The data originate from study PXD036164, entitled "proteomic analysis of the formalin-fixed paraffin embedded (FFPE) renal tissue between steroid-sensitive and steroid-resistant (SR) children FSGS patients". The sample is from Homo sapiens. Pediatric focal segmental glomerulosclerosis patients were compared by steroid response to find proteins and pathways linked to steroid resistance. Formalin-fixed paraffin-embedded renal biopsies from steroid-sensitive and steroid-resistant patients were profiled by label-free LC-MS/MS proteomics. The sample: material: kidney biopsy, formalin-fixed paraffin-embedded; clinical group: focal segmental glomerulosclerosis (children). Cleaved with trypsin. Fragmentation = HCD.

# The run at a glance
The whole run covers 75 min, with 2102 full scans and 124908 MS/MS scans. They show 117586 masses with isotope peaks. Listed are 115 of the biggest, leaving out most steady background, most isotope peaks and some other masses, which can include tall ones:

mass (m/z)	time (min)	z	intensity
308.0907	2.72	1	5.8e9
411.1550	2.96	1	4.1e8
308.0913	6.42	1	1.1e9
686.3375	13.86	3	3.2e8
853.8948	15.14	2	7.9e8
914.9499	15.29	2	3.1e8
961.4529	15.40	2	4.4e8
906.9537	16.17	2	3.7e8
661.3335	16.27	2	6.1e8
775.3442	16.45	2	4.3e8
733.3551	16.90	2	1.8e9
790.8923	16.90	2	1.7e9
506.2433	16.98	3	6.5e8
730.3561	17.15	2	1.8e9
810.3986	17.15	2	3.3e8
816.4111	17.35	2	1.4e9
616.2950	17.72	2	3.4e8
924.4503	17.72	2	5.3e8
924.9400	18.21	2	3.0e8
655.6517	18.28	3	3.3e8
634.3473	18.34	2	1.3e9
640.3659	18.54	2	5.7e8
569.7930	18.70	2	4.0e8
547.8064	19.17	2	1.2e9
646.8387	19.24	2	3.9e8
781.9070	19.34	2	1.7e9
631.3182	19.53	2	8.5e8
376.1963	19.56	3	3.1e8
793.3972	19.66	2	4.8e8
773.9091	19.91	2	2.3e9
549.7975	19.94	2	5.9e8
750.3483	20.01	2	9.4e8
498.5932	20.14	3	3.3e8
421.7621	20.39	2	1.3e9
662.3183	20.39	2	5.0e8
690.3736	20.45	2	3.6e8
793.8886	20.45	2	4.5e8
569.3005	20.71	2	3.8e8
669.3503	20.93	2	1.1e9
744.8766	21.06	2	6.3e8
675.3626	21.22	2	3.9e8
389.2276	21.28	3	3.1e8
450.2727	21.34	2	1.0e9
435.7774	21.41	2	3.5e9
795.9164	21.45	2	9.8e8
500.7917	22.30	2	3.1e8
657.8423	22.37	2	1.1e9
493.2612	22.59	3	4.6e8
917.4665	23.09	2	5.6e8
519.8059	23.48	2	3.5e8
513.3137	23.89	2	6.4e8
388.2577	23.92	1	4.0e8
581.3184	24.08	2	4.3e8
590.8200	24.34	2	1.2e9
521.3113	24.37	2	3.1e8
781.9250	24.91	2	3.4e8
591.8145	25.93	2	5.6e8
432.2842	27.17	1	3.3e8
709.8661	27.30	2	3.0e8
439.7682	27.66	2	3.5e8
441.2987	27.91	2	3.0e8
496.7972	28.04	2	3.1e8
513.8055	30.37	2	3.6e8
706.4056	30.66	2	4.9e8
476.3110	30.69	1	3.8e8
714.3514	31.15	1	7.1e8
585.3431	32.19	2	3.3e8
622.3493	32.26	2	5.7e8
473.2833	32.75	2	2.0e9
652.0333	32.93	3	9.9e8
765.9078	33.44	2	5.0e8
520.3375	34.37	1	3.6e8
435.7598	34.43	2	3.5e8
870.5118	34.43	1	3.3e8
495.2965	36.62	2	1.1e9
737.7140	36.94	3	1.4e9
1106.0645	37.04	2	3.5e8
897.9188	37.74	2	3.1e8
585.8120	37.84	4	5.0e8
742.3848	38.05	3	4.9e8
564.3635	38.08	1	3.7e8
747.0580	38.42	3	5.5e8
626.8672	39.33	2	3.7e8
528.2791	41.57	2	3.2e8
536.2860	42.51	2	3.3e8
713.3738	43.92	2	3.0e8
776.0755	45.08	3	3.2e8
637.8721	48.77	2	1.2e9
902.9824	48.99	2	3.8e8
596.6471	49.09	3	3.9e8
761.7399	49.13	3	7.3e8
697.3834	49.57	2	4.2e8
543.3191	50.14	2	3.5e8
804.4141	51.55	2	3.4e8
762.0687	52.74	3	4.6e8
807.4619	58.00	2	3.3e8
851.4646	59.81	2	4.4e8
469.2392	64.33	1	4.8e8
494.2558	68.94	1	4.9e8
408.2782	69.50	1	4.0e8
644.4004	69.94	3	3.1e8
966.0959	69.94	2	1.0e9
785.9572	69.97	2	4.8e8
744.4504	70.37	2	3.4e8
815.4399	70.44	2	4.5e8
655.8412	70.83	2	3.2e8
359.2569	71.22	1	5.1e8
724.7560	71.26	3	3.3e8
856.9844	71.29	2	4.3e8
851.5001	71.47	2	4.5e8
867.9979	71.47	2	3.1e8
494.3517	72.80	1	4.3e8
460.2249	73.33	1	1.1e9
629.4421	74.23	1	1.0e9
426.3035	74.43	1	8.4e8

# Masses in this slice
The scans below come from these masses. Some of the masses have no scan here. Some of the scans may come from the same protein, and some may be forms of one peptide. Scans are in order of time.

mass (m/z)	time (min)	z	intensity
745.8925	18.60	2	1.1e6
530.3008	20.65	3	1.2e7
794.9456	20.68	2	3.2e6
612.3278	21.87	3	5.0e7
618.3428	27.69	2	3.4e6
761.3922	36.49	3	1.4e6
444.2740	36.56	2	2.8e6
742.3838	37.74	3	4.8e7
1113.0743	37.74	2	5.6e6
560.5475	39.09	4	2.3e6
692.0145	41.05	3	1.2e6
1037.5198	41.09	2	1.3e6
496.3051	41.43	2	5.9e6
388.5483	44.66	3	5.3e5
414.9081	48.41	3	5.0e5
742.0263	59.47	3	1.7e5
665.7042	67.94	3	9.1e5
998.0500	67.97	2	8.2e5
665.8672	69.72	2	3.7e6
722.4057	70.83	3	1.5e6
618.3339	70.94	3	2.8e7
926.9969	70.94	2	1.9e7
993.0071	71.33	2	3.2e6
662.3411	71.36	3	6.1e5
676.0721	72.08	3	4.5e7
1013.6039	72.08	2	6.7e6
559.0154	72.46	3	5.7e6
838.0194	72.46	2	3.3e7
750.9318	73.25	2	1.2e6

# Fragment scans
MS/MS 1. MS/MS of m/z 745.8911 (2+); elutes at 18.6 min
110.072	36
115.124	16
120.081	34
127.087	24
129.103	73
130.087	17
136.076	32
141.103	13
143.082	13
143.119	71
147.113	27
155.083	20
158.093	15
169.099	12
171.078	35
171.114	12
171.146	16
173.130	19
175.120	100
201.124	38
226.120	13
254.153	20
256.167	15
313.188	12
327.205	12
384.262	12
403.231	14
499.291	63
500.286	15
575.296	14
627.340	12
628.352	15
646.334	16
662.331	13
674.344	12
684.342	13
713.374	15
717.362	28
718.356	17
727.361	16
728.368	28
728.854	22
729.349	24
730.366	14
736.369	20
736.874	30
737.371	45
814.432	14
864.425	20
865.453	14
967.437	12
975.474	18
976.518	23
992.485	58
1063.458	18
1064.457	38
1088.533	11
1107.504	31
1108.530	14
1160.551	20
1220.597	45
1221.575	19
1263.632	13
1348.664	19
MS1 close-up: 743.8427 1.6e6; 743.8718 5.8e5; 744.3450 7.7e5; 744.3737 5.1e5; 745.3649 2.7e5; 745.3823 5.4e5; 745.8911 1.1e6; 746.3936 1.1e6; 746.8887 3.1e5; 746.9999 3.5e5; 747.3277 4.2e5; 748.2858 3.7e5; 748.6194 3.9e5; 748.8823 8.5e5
Peak identities:
a1 115.124
F immonium 120.081
y1-NH3 158.093
y1 175.120
b2-NH3 254.153
b3 384.262
y3 403.231
b4 499.291
b5 627.340
y6 717.362
p-H2O^2 736.874
p-NH3^2 737.371
y7 864.425
y8-NH3 975.474
y8 992.485
b9 1088.533
y9 1107.504
y10 1220.597
y11 1348.664
Ranked matches:
1. K(me)QIDQFANEVER: fairly confident, 90%
Protein: Dehydrogenase/reductase SDR family member 6 (BDH2, Q9BUT1)

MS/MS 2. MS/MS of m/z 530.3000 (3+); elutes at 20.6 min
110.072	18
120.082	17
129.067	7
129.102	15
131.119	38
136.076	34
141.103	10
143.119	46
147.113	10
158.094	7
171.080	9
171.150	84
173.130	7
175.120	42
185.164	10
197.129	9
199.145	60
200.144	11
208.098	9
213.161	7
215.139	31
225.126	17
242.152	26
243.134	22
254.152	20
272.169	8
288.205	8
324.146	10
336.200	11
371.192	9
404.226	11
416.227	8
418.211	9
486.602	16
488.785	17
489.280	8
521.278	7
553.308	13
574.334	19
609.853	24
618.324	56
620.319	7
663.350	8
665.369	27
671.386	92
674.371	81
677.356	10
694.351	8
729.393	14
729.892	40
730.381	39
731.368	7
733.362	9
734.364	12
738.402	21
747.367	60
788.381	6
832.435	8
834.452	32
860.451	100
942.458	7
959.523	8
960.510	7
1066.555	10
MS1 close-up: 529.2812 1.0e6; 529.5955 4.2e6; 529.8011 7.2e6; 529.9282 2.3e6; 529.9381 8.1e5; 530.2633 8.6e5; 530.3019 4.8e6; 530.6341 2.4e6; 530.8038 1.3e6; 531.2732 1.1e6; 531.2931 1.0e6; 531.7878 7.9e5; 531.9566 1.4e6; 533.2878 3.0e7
Peak identities:
Y immonium 136.076
y1-NH3 158.094
y1 175.120
b2-NH3 225.126
b2 242.152
y6^2 336.200
b3 371.192
y3 404.226
y8^2 488.785
y9^2 553.308
y5 574.334
y10^2 609.853
y11-H2O^2 665.369
y6 671.386
y11^2 674.371
y12-H2O^2 729.393
y12-NH3^2 729.892
y12^2 738.402
y7 834.452
Ranked matches:
1. LQELEK(me)YPGIQTR: fairly confident, 90%
Protein: Dehydrogenase/reductase SDR family member 6 (BDH2, Q9BUT1)

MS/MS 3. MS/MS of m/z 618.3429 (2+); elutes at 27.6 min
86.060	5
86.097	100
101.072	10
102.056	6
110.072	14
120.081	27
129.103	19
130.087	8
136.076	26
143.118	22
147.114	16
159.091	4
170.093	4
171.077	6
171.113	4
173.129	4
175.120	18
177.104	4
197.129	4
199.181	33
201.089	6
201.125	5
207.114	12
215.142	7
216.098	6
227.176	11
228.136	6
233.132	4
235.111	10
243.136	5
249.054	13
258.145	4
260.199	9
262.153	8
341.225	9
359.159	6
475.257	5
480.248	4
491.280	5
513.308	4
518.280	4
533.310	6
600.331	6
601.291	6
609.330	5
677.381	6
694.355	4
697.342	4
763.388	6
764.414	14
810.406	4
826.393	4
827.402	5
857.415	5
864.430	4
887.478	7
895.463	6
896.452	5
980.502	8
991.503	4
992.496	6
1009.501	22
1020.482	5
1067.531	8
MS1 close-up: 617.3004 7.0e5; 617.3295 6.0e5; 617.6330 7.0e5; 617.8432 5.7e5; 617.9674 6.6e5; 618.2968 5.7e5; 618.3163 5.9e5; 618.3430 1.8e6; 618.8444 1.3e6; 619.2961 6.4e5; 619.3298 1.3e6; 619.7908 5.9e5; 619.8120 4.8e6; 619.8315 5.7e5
Peak identities:
L/I immonium 86.097
y1-H2O 129.103
y1-NH3 130.087
y1 147.114
a2 199.181
b2 227.176
int(SVA) 258.145
y5 491.280
p-H2O^2 609.330
y7 677.381
y8 764.414
y9 895.463
y10-H2O 991.503
y10 1009.501
Ranked matches:
1. IINMSSVASSVK: confident, 99%
Protein: Dehydrogenase/reductase SDR family member 6 (BDH2, Q9BUT1)

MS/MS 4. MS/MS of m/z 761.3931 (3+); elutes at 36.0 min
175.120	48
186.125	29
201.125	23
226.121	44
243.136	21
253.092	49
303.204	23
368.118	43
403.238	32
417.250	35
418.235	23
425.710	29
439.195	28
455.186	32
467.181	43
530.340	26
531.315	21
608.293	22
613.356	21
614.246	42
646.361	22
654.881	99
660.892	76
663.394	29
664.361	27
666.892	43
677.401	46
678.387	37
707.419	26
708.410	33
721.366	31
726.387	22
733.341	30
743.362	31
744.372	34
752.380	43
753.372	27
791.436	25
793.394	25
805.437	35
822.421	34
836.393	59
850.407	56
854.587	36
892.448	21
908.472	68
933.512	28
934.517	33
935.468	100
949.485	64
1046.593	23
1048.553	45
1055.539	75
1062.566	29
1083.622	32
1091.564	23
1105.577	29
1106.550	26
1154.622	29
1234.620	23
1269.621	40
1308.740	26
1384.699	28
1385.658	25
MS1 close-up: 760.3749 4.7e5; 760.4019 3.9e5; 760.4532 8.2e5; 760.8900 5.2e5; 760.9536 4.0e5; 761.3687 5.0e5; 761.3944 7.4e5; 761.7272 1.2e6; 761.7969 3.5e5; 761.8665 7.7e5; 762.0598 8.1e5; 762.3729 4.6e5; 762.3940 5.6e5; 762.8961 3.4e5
Peak identities:
y2-NH3 201.125
y4 403.238
b7^2 425.710
b5 608.293
y6-NH3 646.361
y6 663.394
b6 721.366
y7 791.436
a7 822.421
b7 850.407
b8 949.485
b9 1062.566
y10 1091.564
Ranked matches:
1. LGEH(cam)NIEVLEGNEQFINAAK: doubtful, 25%
2. (cam)-LGEHNIEVLEGNEQFINAAK: doubtful, 10%
The peaks do not settle the modification site.
Protein: Serine protease 1 (PRSS1, P07477) (or a close relative), if the peptide is right

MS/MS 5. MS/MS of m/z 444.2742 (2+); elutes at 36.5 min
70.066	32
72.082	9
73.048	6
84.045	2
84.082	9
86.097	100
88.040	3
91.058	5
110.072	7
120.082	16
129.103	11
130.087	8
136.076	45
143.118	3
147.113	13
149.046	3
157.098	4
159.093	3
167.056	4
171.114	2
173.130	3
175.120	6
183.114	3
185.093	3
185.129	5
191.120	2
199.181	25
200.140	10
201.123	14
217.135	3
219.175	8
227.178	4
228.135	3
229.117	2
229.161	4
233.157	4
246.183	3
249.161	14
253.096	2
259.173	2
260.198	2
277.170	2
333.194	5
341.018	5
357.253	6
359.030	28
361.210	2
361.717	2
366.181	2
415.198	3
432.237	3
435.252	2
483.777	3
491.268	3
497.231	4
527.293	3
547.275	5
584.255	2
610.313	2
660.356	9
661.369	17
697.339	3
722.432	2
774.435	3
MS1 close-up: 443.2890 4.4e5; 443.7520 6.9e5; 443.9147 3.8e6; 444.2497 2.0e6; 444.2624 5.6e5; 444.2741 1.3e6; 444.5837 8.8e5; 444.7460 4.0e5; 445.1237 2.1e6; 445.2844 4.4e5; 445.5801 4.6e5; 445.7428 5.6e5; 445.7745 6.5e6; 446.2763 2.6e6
Peak identities:
V immonium 72.082
K-NH3 immonium 84.082
L/I immonium 86.097
D immonium 88.040
y1-H2O 129.103
y1-NH3 130.087
y1 147.113
a2 199.181
b2 227.178
y2-NH3 229.161
y2 246.183
y6 661.369
Ranked matches:
1. ILGSDRVK: leaning, 75%
2. ILAEKWK: doubtful, 20%
More than one sequence is compatible with the scan.
Protein: Aminomethyltransferase, mitochondrial (AMT, P48728), if the peptide is right

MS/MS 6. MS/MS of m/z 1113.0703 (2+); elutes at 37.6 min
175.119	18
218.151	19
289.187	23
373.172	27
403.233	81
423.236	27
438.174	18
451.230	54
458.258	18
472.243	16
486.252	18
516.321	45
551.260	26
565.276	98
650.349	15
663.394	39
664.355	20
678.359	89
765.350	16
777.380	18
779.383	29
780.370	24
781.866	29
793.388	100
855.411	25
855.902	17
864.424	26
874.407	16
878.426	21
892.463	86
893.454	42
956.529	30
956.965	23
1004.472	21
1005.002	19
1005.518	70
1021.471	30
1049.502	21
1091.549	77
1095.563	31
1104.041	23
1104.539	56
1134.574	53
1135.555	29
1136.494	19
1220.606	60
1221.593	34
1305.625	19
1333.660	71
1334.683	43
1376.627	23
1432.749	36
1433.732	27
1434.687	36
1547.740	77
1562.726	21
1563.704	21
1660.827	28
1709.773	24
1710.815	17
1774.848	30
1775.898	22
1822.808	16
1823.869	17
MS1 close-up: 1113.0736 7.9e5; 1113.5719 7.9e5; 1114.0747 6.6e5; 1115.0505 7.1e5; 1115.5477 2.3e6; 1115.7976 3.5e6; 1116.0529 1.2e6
Peak identities:
y2 218.151
y3 289.187
y4 403.233
int(GEHN) 438.174
y5 516.321
b5 551.260
y6 663.394
b14^2 781.866
b7 793.388
b15^2 855.411
b8 892.463
b9 1005.518
y10 1091.549
p-H2O^2 1104.041
p-NH3^2 1104.539
b10 1134.574
y11 1220.606
b12 1305.625
y12 1333.660
y13 1432.749
b13 1434.687
b14 1562.726
Ranked matches:
1. LGEHNIEVLEGNEQFINAAK: confident, 99%
Protein: Serine protease 1 (PRSS1, P07477) (or a close relative)

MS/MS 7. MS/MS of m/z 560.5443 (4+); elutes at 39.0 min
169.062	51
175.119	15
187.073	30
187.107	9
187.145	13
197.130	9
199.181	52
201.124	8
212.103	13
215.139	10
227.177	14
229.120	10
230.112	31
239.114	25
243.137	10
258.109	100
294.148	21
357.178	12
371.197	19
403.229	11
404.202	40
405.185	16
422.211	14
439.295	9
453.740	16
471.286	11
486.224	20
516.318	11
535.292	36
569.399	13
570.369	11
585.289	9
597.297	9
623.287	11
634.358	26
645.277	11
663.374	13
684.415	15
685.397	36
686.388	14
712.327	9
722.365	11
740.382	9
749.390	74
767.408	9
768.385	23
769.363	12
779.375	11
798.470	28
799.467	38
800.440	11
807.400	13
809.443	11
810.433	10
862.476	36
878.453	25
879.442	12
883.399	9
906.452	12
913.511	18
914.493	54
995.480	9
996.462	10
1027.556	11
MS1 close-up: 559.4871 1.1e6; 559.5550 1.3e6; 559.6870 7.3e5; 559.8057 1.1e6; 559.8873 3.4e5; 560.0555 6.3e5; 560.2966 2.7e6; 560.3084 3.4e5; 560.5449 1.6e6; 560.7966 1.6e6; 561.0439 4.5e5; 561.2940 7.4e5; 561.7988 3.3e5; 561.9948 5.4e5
Peak identities:
y2-NH3 201.124
y4 403.229
b7^2 404.202
b8^2 453.740
y5 516.318
y6 663.374
b7 807.400
b8 906.452
Ranked matches:
1. LGEHNIE(me)VLEGNEQFINAAK: doubtful, 20%
2. LGE(me)HNIEVLEGNEQFINAAK: doubtful, 20%
The peaks do not settle the modification site.
Protein: Serine protease 1 (PRSS1, P07477) (or a close relative), if the peptide is right

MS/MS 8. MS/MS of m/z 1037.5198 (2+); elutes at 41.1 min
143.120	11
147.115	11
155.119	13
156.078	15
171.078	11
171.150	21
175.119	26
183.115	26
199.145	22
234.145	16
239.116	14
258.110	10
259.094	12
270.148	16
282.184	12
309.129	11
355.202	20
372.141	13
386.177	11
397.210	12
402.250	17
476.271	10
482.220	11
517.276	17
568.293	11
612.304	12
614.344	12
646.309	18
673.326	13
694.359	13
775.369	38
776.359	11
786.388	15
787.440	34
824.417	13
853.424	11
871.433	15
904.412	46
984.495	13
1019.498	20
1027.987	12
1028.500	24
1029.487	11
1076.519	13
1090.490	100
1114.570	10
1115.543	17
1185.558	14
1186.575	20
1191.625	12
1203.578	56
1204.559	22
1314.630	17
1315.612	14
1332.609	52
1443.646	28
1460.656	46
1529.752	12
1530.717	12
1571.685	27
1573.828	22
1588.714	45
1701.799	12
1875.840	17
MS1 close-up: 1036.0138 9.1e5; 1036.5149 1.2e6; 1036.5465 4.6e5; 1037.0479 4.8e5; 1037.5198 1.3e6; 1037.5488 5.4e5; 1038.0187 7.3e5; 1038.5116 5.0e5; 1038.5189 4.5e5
Peak identities:
a2 171.150
y1 175.119
b2 199.145
int(QE) 258.110
int(EE) 259.094
b4-H2O 355.202
y3 402.250
y4 517.276
b6 614.344
y5 646.309
y6 775.369
y7 904.412
p-H2O^2 1028.500
y8 1090.490
y9-H2O 1185.558
y9 1203.578
y10 1332.609
y11-NH3 1443.646
y11 1460.656
y12-NH3 1571.685
y12 1588.714
y13 1701.799
y15 1875.840
Ranked matches:
1. VVSSLQQEIWEEEDLNR: confident, 99%
Protein: Nestin (NES, P48681)

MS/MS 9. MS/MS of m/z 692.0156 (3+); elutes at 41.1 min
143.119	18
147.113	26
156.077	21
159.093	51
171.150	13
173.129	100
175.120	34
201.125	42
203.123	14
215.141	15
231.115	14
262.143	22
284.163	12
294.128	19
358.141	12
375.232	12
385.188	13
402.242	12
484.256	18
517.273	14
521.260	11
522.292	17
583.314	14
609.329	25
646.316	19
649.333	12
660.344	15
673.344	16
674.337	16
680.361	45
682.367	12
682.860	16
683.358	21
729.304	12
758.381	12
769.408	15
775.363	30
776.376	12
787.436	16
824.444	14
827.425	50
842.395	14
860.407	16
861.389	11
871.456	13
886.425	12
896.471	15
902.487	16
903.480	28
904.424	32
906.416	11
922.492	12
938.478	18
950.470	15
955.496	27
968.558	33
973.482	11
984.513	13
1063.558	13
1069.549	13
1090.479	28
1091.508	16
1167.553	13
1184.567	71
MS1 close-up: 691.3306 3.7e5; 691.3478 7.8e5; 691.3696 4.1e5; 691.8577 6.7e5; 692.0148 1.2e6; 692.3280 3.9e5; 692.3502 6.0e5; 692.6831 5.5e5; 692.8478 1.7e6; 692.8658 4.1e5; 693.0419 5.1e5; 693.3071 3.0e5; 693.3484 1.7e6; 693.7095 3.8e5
Same neutral mass as scan 8, in a different charge state and at about the same time. The peaks in common include that scan's y1, y3, y4, y5, y6 and y8.
Peak identities:
W immonium 159.093
a2 171.150
y1 175.120
y3 402.242
y4 517.273
y5 646.316
y6 775.363
y13-H2O^2 842.395
b8 871.456
y14-NH3^2 886.425
y8 1090.479
Ranked matches:
1. VVSSLQQEIWEEEDLNR: fairly confident, 90%
Protein: Nestin (NES, P48681)

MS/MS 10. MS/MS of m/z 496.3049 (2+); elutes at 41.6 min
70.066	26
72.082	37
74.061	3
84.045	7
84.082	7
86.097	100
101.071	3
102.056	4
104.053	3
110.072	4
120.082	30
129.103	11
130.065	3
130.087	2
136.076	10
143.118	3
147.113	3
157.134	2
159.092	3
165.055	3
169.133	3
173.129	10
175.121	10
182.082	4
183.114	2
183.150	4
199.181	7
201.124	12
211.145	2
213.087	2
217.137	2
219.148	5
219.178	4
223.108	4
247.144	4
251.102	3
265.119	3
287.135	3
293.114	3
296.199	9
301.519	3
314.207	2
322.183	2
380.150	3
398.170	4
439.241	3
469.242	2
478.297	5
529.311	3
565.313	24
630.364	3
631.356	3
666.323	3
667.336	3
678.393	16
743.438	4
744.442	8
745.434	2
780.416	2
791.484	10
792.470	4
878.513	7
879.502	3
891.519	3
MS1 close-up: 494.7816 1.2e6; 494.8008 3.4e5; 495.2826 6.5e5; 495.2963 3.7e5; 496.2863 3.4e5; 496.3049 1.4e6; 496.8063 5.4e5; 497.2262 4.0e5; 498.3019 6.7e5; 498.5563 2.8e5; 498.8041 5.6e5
Peak identities: no ion series assigned
Ranked matches: not identified

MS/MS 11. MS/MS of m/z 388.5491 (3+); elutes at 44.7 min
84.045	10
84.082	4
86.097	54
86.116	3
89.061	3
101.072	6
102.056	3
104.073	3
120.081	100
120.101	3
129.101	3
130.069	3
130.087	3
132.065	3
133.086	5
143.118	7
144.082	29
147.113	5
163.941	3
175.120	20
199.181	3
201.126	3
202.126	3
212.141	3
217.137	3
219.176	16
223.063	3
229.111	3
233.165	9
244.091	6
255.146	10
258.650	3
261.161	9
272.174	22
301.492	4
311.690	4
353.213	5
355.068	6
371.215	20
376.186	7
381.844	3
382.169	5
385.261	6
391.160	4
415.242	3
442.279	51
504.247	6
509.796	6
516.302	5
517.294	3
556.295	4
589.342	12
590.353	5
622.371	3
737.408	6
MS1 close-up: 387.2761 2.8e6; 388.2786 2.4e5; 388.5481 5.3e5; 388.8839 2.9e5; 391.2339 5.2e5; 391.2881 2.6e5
Peak identities:
Q-NH3 immonium 84.045
L/I immonium 86.097
Q immonium 101.072
F immonium 120.081
y1 175.120
a2 233.165
y2-NH3 255.146
b2 261.161
y2 272.174
b3 376.186
y3 385.261
int(FDQ) 391.160
y4 442.279
b4 504.247
y5 589.342
Ranked matches:
1. LFDQAFGLPR: confident, 99%
Protein: Heat shock protein beta-1 (HSPB1, P04792)

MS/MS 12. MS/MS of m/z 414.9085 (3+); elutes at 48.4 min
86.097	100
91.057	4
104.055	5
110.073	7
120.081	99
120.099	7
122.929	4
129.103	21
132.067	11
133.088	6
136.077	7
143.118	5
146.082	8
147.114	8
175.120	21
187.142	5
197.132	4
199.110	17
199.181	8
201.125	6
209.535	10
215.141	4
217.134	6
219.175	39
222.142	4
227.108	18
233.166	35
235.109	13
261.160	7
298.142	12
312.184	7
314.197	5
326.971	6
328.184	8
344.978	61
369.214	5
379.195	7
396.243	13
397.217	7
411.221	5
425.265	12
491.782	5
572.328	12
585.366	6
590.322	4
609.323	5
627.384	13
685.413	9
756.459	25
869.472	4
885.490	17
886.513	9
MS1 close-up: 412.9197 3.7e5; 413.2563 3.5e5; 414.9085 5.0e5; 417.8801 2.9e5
Peak identities:
L/I immonium 86.097
H immonium 110.073
F immonium 120.081
y1 175.120
a2 233.166
b2 261.160
int(PEA) 298.142
y2 312.184
y3 425.265
y8^2 491.782
y4 572.328
y5 685.413
y6 756.459
y7 885.490
Ranked matches:
1. FLPEALFLHR: confident, 99%
Protein: Dol-P-Man:Man(5)GlcNAc(2)-PP-Dol alpha-1,3-mannosyltransferase (ALG3, Q92685)

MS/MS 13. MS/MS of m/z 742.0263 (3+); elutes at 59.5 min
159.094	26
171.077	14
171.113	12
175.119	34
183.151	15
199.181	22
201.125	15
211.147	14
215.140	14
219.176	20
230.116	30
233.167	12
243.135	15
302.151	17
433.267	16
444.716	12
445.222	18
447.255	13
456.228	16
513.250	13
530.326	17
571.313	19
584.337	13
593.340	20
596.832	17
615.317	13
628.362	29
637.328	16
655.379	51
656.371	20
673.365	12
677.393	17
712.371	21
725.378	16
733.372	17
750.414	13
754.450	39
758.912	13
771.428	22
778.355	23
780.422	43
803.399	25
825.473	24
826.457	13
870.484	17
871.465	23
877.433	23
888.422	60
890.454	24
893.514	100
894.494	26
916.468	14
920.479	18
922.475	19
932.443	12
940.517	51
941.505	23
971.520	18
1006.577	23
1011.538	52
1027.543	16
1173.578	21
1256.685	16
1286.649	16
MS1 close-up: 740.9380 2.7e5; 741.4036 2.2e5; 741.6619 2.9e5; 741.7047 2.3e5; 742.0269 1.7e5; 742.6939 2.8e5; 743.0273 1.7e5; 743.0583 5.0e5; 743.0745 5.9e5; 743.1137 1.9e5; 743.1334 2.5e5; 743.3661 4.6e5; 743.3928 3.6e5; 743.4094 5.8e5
Peak identities:
W immonium 159.094
y1 175.119
y7^2 444.716
y7 888.422
y10 1173.578
Ranked matches:
1. GEFLESDSVSVSVPWDDSLR: tentative, 60%
Protein: Nestin (NES, P48681), if the peptide is right

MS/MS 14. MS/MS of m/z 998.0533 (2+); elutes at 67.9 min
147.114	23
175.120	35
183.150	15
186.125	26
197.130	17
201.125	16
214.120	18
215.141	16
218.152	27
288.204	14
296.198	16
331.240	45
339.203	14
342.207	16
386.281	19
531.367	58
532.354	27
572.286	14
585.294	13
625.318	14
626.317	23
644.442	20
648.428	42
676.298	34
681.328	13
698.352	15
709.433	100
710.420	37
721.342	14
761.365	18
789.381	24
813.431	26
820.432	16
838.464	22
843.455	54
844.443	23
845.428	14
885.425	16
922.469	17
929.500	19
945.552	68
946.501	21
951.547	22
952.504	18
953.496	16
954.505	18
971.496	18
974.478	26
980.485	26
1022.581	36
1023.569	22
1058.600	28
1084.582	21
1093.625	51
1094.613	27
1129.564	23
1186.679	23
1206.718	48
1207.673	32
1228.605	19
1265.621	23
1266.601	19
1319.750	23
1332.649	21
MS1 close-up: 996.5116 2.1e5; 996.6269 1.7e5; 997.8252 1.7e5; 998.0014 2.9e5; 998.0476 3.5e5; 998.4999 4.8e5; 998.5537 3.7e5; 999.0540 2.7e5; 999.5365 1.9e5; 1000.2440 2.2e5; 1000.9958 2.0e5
Peak identities:
y1 147.114
a2 186.125
b2 214.120
y3 386.281
b6 676.298
y6 709.433
b7 789.381
y7 838.464
b8-NH3 885.425
y8 951.547
y9 1022.581
y10 1093.625
y11 1206.718
Ranked matches:
1. NVFDEAILAALEPPEPK(me)K: fairly confident, 85%
Protein: Cell division control protein 42 homolog (CDC42, P60953)

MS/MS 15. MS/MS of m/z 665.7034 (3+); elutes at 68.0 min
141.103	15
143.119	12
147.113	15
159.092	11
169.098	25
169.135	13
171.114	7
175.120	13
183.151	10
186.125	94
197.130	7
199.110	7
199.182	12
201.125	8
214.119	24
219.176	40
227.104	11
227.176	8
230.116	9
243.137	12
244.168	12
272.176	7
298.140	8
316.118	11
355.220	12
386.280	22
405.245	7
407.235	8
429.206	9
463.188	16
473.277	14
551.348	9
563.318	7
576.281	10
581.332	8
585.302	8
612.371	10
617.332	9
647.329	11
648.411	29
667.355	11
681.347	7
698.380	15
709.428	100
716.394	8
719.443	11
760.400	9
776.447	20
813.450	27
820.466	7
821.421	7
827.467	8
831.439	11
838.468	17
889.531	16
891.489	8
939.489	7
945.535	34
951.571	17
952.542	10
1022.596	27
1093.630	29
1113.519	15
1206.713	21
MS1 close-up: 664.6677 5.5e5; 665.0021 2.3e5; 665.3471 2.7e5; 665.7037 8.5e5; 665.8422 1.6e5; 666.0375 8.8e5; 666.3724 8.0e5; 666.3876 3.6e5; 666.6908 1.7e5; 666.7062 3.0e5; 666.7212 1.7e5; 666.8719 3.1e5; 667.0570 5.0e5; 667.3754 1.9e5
Same neutral mass as scan 14, at another charge and at about the same time. Shared peaks include that scan's b2, y1, y3, y6, y7, y9, y10 and y11.
Peak identities:
y1 147.113
a2 186.125
b2 214.119
y6^2 355.220
y3 386.280
int(PPEPK(me)) 563.318
y5 612.371
y6 709.428
y7-H2O 820.466
y7 838.468
y16^2 891.489
y9 1022.596
y10 1093.630
y11 1206.713
Ranked matches:
1. NVFDEAILAALEPPEPK(me)K: leaning, 80%
Protein: Cell division control protein 42 homolog (CDC42, P60953), if the peptide is right

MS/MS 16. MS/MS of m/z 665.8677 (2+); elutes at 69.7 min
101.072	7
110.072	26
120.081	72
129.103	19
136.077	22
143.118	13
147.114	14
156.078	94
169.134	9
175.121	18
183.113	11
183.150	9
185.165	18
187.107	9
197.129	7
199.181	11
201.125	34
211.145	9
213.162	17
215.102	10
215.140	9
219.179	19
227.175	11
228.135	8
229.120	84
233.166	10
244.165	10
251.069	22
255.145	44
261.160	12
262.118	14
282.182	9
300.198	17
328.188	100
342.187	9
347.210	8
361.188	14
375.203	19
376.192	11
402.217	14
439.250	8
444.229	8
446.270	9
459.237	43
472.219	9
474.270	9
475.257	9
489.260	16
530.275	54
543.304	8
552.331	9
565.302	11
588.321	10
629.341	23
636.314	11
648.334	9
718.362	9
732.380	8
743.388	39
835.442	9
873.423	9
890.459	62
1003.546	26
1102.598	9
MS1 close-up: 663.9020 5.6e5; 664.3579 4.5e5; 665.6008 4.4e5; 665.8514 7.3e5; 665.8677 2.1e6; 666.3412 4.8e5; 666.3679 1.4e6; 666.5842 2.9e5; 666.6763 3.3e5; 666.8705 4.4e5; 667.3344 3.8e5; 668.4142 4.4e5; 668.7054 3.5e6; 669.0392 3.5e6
Peak identities:
H immonium 110.072
F immonium 120.081
y1 156.078
int(VL-CO) 185.165
int(DV-CO) 187.107
a2 201.125
int(VL) 213.162
int(DV) 215.102
int(VAG) 228.135
b2 229.120
int(LF-CO) 233.166
y2 255.145
int(LF) 261.160
int(FN) 262.118
a3 300.198
b3 328.188
int(FNV) 361.188
int(LFN) 375.203
y3 402.217
y4 459.237
int(VLFN) 474.270
int(DVLF) 475.257
y5 530.275
y10-NH3^2 543.304
y6 629.341
y7 743.388
y8-NH3 873.423
y8 890.459
y9 1003.546
y10 1102.598
Ranked matches:
1. LDVLFNVAGFVH: confident, 99%
Protein: Dehydrogenase/reductase SDR family member 6 (BDH2, Q9BUT1)

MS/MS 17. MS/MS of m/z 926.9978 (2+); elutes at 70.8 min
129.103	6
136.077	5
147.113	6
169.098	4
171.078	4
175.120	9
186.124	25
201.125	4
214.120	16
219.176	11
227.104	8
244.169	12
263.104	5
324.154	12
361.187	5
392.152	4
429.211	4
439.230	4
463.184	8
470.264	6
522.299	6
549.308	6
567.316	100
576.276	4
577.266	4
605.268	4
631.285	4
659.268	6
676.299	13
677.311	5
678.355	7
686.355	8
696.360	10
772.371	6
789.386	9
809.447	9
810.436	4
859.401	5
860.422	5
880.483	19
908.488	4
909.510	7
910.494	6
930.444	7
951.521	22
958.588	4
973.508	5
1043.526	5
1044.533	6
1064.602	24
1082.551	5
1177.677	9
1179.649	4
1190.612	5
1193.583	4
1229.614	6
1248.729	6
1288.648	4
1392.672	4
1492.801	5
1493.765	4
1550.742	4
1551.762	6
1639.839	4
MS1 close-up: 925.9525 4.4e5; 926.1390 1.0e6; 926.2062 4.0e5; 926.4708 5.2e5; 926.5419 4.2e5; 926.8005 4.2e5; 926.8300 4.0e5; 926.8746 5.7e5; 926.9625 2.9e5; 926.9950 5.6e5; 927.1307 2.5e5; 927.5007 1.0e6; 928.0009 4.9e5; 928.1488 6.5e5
Against scan 14, this peptide measures about 142.11 Da lighter. The peaks in common include that scan's b2, b6, b7 and y1. Shifted by that mass: scan 14's y3 to 244.169 (y2 here), y6 to 567.316 (y5 here), y7 to 696.360 (y6 here), y8 to 809.447 (y7 here), y9 to 880.483 (y8 here).
Peak identities:
y1-H2O 129.103
y1 147.113
a2 186.124
b2 214.120
int(EP) 227.104
y2 244.169
int(FD) 263.104
b3 361.187
int(FDEA) 463.184
y4 470.264
y5-H2O 549.308
y5 567.316
a5 577.266
b5 605.268
b6-NH3 659.268
b6 676.299
y6-H2O 678.355
y6 696.360
b7 789.386
y7 809.447
y8 880.483
y9 951.521
b9 973.508
b10 1044.533
y10 1064.602
y11 1177.677
y12 1248.729
y14 1492.801
Ranked matches:
1. NVFDEAILAALEPPEPK: confident, 99%
Protein: Cell division control protein 42 homolog (CDC42, P60953)

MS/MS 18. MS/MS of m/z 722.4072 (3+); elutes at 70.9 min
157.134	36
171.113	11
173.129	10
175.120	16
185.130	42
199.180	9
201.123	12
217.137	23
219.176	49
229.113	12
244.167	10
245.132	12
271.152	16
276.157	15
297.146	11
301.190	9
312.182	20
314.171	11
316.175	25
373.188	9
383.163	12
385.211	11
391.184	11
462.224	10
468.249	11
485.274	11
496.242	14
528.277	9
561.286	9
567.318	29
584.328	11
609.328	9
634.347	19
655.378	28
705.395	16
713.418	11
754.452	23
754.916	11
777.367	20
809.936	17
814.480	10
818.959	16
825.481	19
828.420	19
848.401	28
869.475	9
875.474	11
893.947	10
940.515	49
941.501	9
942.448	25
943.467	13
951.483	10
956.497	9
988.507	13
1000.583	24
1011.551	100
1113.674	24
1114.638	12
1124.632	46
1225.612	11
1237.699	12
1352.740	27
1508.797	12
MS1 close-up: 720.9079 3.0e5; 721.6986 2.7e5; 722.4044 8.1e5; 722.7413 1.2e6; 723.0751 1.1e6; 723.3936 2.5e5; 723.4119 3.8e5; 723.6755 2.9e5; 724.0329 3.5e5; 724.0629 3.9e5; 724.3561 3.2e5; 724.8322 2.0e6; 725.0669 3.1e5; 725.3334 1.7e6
Peak identities:
y1 175.120
a2 201.123
y3-H2O 271.152
Ranked matches:
1. LDPLKSHKPEPPVAGPGRGGR: doubtful, 35%

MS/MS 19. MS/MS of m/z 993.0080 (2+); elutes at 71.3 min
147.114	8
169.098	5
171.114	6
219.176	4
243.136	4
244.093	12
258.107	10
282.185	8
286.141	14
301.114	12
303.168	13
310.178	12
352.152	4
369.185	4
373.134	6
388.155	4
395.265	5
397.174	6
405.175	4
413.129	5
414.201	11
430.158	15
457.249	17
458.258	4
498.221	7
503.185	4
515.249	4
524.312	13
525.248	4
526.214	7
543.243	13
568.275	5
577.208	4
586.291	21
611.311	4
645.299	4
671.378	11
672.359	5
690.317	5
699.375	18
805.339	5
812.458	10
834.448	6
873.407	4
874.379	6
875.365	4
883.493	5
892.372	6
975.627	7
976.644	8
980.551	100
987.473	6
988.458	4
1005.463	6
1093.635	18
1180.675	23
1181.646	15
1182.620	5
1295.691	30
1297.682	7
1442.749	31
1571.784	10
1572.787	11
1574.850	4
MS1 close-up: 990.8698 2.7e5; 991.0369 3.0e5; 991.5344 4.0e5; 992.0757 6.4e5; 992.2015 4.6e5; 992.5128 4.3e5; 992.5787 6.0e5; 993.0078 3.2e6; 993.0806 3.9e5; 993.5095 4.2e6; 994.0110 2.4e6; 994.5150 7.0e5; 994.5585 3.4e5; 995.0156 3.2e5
Peak identities:
y1 147.114
int(PA) 169.098
b2 171.114
int(LE) 243.136
int(DQ) 244.093
int(QE) 258.107
int(LPA) 282.185
b3 286.141
int(GDQ) 301.114
y2 310.178
int(DQE) 373.134
int(LPAL) 395.265
b4-NH3 397.174
b4 414.201
int(GDQE) 430.158
y3 457.249
a5 515.249
int(PALLE) 524.312
b5-NH3 526.214
b5 543.243
y4-H2O 568.275
y4 586.291
int(PALLEF) 671.378
b6 690.317
y5 699.375
b7 805.339
y6 812.458
y7 883.493
b8 892.372
y8 980.551
b9 1005.463
y9 1093.635
y10 1180.675
y11 1295.691
Ranked matches:
1. IGDQEFDSLPALLEFYK: confident, 99%
Protein: Adapter molecule crk (CRK, P46108)

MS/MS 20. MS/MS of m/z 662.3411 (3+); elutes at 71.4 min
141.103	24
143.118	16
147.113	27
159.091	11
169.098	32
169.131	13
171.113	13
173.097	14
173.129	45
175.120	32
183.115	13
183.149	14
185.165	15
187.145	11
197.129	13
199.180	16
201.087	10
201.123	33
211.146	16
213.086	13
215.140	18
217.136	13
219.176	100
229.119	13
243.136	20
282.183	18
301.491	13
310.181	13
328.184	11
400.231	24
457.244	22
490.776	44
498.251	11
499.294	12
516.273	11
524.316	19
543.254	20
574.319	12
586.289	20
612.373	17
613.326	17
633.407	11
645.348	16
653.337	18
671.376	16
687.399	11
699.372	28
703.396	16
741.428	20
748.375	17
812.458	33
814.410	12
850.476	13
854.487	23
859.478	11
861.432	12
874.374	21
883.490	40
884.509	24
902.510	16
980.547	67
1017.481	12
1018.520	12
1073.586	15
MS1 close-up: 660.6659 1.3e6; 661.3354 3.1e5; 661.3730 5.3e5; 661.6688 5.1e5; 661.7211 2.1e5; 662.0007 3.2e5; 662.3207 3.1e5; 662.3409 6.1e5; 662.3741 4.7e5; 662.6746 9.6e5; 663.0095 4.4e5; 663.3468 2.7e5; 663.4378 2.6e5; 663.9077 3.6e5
The same neutral mass as scan 19, in a different charge state and at about the same time. The peaks in common include that scan's y1, y2, y3, y4, y5, y6, y7 and y8.
Peak identities:
a2 143.118
y1 147.113
b2 171.113
int(LPA) 282.183
y2 310.181
y3 457.244
y8^2 490.776
y4 586.289
int(PALLEF) 671.376
y5 699.372
y6 812.458
y7 883.490
y8 980.547
Ranked matches:
1. IGDQEFDSLPALLEFYK: confident, 99%
Protein: Adapter molecule crk (CRK, P46108)

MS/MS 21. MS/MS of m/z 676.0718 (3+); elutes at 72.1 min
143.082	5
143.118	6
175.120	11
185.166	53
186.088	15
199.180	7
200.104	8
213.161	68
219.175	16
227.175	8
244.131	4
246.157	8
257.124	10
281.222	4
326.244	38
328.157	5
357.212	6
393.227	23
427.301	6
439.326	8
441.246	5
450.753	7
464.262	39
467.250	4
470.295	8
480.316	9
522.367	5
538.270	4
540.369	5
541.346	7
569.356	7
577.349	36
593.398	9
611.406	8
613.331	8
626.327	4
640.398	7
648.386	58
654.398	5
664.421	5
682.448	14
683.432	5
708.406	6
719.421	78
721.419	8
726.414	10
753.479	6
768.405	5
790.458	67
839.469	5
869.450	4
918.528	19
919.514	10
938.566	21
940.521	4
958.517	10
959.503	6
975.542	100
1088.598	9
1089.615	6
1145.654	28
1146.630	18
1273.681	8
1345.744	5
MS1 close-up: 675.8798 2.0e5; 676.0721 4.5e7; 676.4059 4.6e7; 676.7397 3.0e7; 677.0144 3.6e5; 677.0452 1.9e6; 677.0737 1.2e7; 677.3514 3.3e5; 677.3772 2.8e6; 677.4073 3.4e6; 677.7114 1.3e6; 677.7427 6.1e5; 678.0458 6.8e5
Peak identities:
int(AA) 143.082
y1 175.120
a2 185.166
int(QG) 186.088
int(II-CO) 199.180
int(AQ) 200.104
b2 213.161
int(II) 227.175
int(TAA) 244.131
y2 246.157
int(AQG) 257.124
b3 326.244
int(LTAA) 357.212
y3 393.227
b4 439.326
y4 464.262
b5-H2O 522.367
b5 540.369
y5 577.349
b6-H2O 593.398
b6 611.406
y6 648.386
b7 682.448
y7 719.421
b8 753.479
y8 790.458
y9 918.528
b10 938.566
y10-NH3 958.517
y10 975.542
y12 1145.654
y13 1273.681
Ranked matches:
1. VIILTAAAQGIGQAAALAFAR: confident, 99%
Protein: Dehydrogenase/reductase SDR family member 6 (BDH2, Q9BUT1)

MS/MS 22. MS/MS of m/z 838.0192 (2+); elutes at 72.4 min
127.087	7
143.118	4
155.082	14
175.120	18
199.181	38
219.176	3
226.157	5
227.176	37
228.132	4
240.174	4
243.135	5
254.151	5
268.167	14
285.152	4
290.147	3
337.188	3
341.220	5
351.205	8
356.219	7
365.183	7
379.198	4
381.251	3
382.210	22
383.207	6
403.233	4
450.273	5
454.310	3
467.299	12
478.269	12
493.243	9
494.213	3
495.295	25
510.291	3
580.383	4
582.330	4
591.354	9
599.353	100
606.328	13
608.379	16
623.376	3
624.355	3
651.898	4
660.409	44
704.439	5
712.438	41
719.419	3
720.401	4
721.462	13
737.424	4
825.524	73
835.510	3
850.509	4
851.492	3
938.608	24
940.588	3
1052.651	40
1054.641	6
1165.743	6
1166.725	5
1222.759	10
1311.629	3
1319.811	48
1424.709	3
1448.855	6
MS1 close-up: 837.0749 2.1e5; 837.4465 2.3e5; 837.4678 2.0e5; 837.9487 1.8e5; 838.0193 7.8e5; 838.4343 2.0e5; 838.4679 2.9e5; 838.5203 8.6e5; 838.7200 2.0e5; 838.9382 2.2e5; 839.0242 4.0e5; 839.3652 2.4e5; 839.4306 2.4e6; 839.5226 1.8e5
Peak identities:
int(PG-CO) 127.087
int(PG) 155.082
y1 175.120
a2 199.181
b2 227.176
int(LE) 243.135
int(PGL) 268.167
y2 290.147
int(LNI) 341.220
b3 356.219
int(PGLN) 382.210
y3 403.233
int(PGLNI) 495.295
b5 510.291
y5-NH3 582.330
y5 599.353
int(PGLNIL) 608.379
b6 623.376
y12-NH3^2 651.898
y12^2 660.409
y6 712.438
b7-H2O 719.419
b7-NH3 720.401
b7 737.424
y7 825.524
b8 850.509
y8 938.608
y9 1052.651
y10 1165.743
y11 1222.759
y12 1319.811
y13 1448.855
Ranked matches:
1. ILEPGLNILIPVLDR: confident, 99%
Protein: Stomatin-like protein 2, mitochondrial (STOML2, Q9UJZ1)

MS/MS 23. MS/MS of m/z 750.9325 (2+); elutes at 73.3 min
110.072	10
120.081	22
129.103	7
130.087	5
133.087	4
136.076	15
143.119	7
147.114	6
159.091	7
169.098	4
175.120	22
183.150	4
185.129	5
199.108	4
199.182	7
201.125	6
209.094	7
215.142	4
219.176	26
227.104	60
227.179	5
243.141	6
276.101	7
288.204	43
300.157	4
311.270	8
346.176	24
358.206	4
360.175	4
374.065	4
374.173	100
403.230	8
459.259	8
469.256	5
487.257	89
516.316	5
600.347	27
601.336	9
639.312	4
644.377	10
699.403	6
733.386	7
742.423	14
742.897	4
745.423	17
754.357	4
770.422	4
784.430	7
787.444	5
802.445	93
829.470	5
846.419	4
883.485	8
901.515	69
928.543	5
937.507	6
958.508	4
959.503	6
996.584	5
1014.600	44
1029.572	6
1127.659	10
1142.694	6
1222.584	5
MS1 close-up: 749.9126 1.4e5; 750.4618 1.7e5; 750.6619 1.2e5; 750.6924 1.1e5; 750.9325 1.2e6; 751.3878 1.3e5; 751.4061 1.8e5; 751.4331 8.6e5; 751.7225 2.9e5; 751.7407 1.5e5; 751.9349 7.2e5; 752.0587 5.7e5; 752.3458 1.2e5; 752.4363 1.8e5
Peak identities:
F immonium 120.081
y1 175.120
a2 199.108
int(LL-CO) 199.182
b2-H2O 209.094
b2 227.104
int(LL) 227.179
y2 288.204
a3 346.176
b3 374.173
y3 403.230
a4 459.259
b4 487.257
y4 516.316
b5 600.347
y5 644.377
y6 745.423
y7-H2O 784.430
y7 802.445
y8 901.515
y9-H2O 996.584
y9 1014.600
Ranked matches:
1. (fo)-TPFLLVGTQIDLR: fairly confident, 90%
Protein: Cell division control protein 42 homolog (CDC42, P60953)

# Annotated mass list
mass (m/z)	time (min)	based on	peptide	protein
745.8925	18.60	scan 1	K(me)QIDQFANEVER	BDH2
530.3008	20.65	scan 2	LQELEK(me)YPGIQTR	BDH2
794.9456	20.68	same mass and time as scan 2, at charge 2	LQELEK(me)YPGIQTR	BDH2
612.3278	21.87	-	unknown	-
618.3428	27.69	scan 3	IINMSSVASSVK	BDH2
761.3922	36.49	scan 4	LGEH(cam)NIEVLEGNEQFINAAK (only a guess)	PRSS1 (or a close relative), if the peptide is right
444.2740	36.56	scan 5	ILGSDRVK (uncertain)	AMT, if the peptide is right
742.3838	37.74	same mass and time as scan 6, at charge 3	LGEHNIEVLEGNEQFINAAK	PRSS1 (or a close relative)
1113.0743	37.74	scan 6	LGEHNIEVLEGNEQFINAAK	PRSS1 (or a close relative)
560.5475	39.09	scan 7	LGEHNIE(me)VLEGNEQFINAAK (only a guess)	PRSS1 (or a close relative), if the peptide is right
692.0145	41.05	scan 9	VVSSLQQEIWEEEDLNR	NES
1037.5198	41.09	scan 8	VVSSLQQEIWEEEDLNR	NES
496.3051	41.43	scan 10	unknown	-
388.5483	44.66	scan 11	LFDQAFGLPR	HSPB1
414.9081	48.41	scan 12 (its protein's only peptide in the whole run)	FLPEALFLHR	ALG3 (rests on one peptide)
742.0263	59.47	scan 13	GEFLESDSVSVSVPWDDSLR (uncertain)	NES, if the peptide is right
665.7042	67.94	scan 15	NVFDEAILAALEPPEPK(me)K (uncertain)	CDC42, if the peptide is right
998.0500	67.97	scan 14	NVFDEAILAALEPPEPK(me)K	CDC42
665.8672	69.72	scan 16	LDVLFNVAGFVH	BDH2
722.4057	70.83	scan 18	LDPLKSHKPEPPVAGPGRGGR (only a guess)	-
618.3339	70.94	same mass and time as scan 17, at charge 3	NVFDEAILAALEPPEPK	CDC42
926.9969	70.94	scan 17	NVFDEAILAALEPPEPK	CDC42
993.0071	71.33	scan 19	IGDQEFDSLPALLEFYK	CRK
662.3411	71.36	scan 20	IGDQEFDSLPALLEFYK	CRK
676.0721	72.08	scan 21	VIILTAAAQGIGQAAALAFAR	BDH2
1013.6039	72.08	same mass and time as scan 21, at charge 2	VIILTAAAQGIGQAAALAFAR	BDH2
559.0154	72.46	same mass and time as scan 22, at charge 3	ILEPGLNILIPVLDR	STOML2
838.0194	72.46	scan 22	ILEPGLNILIPVLDR	STOML2
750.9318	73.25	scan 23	(fo)-TPFLLVGTQIDLR	CDC42

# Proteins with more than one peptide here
- Scans 1, 2, 3, 16 and 21: 5 peptides of Dehydrogenase/reductase SDR family member 6 (BDH2, Q9BUT1). These scans cover residues 8-28, 43-55, 63-86 and 128-139 of its 245 residues.
- Scans 14, 17 and 23: 3 peptides of Cell division control protein 42 homolog (CDC42, P60953). These scans cover residues 108-120 and 167-184 of its 191 residues. Scan 15 may belong here too.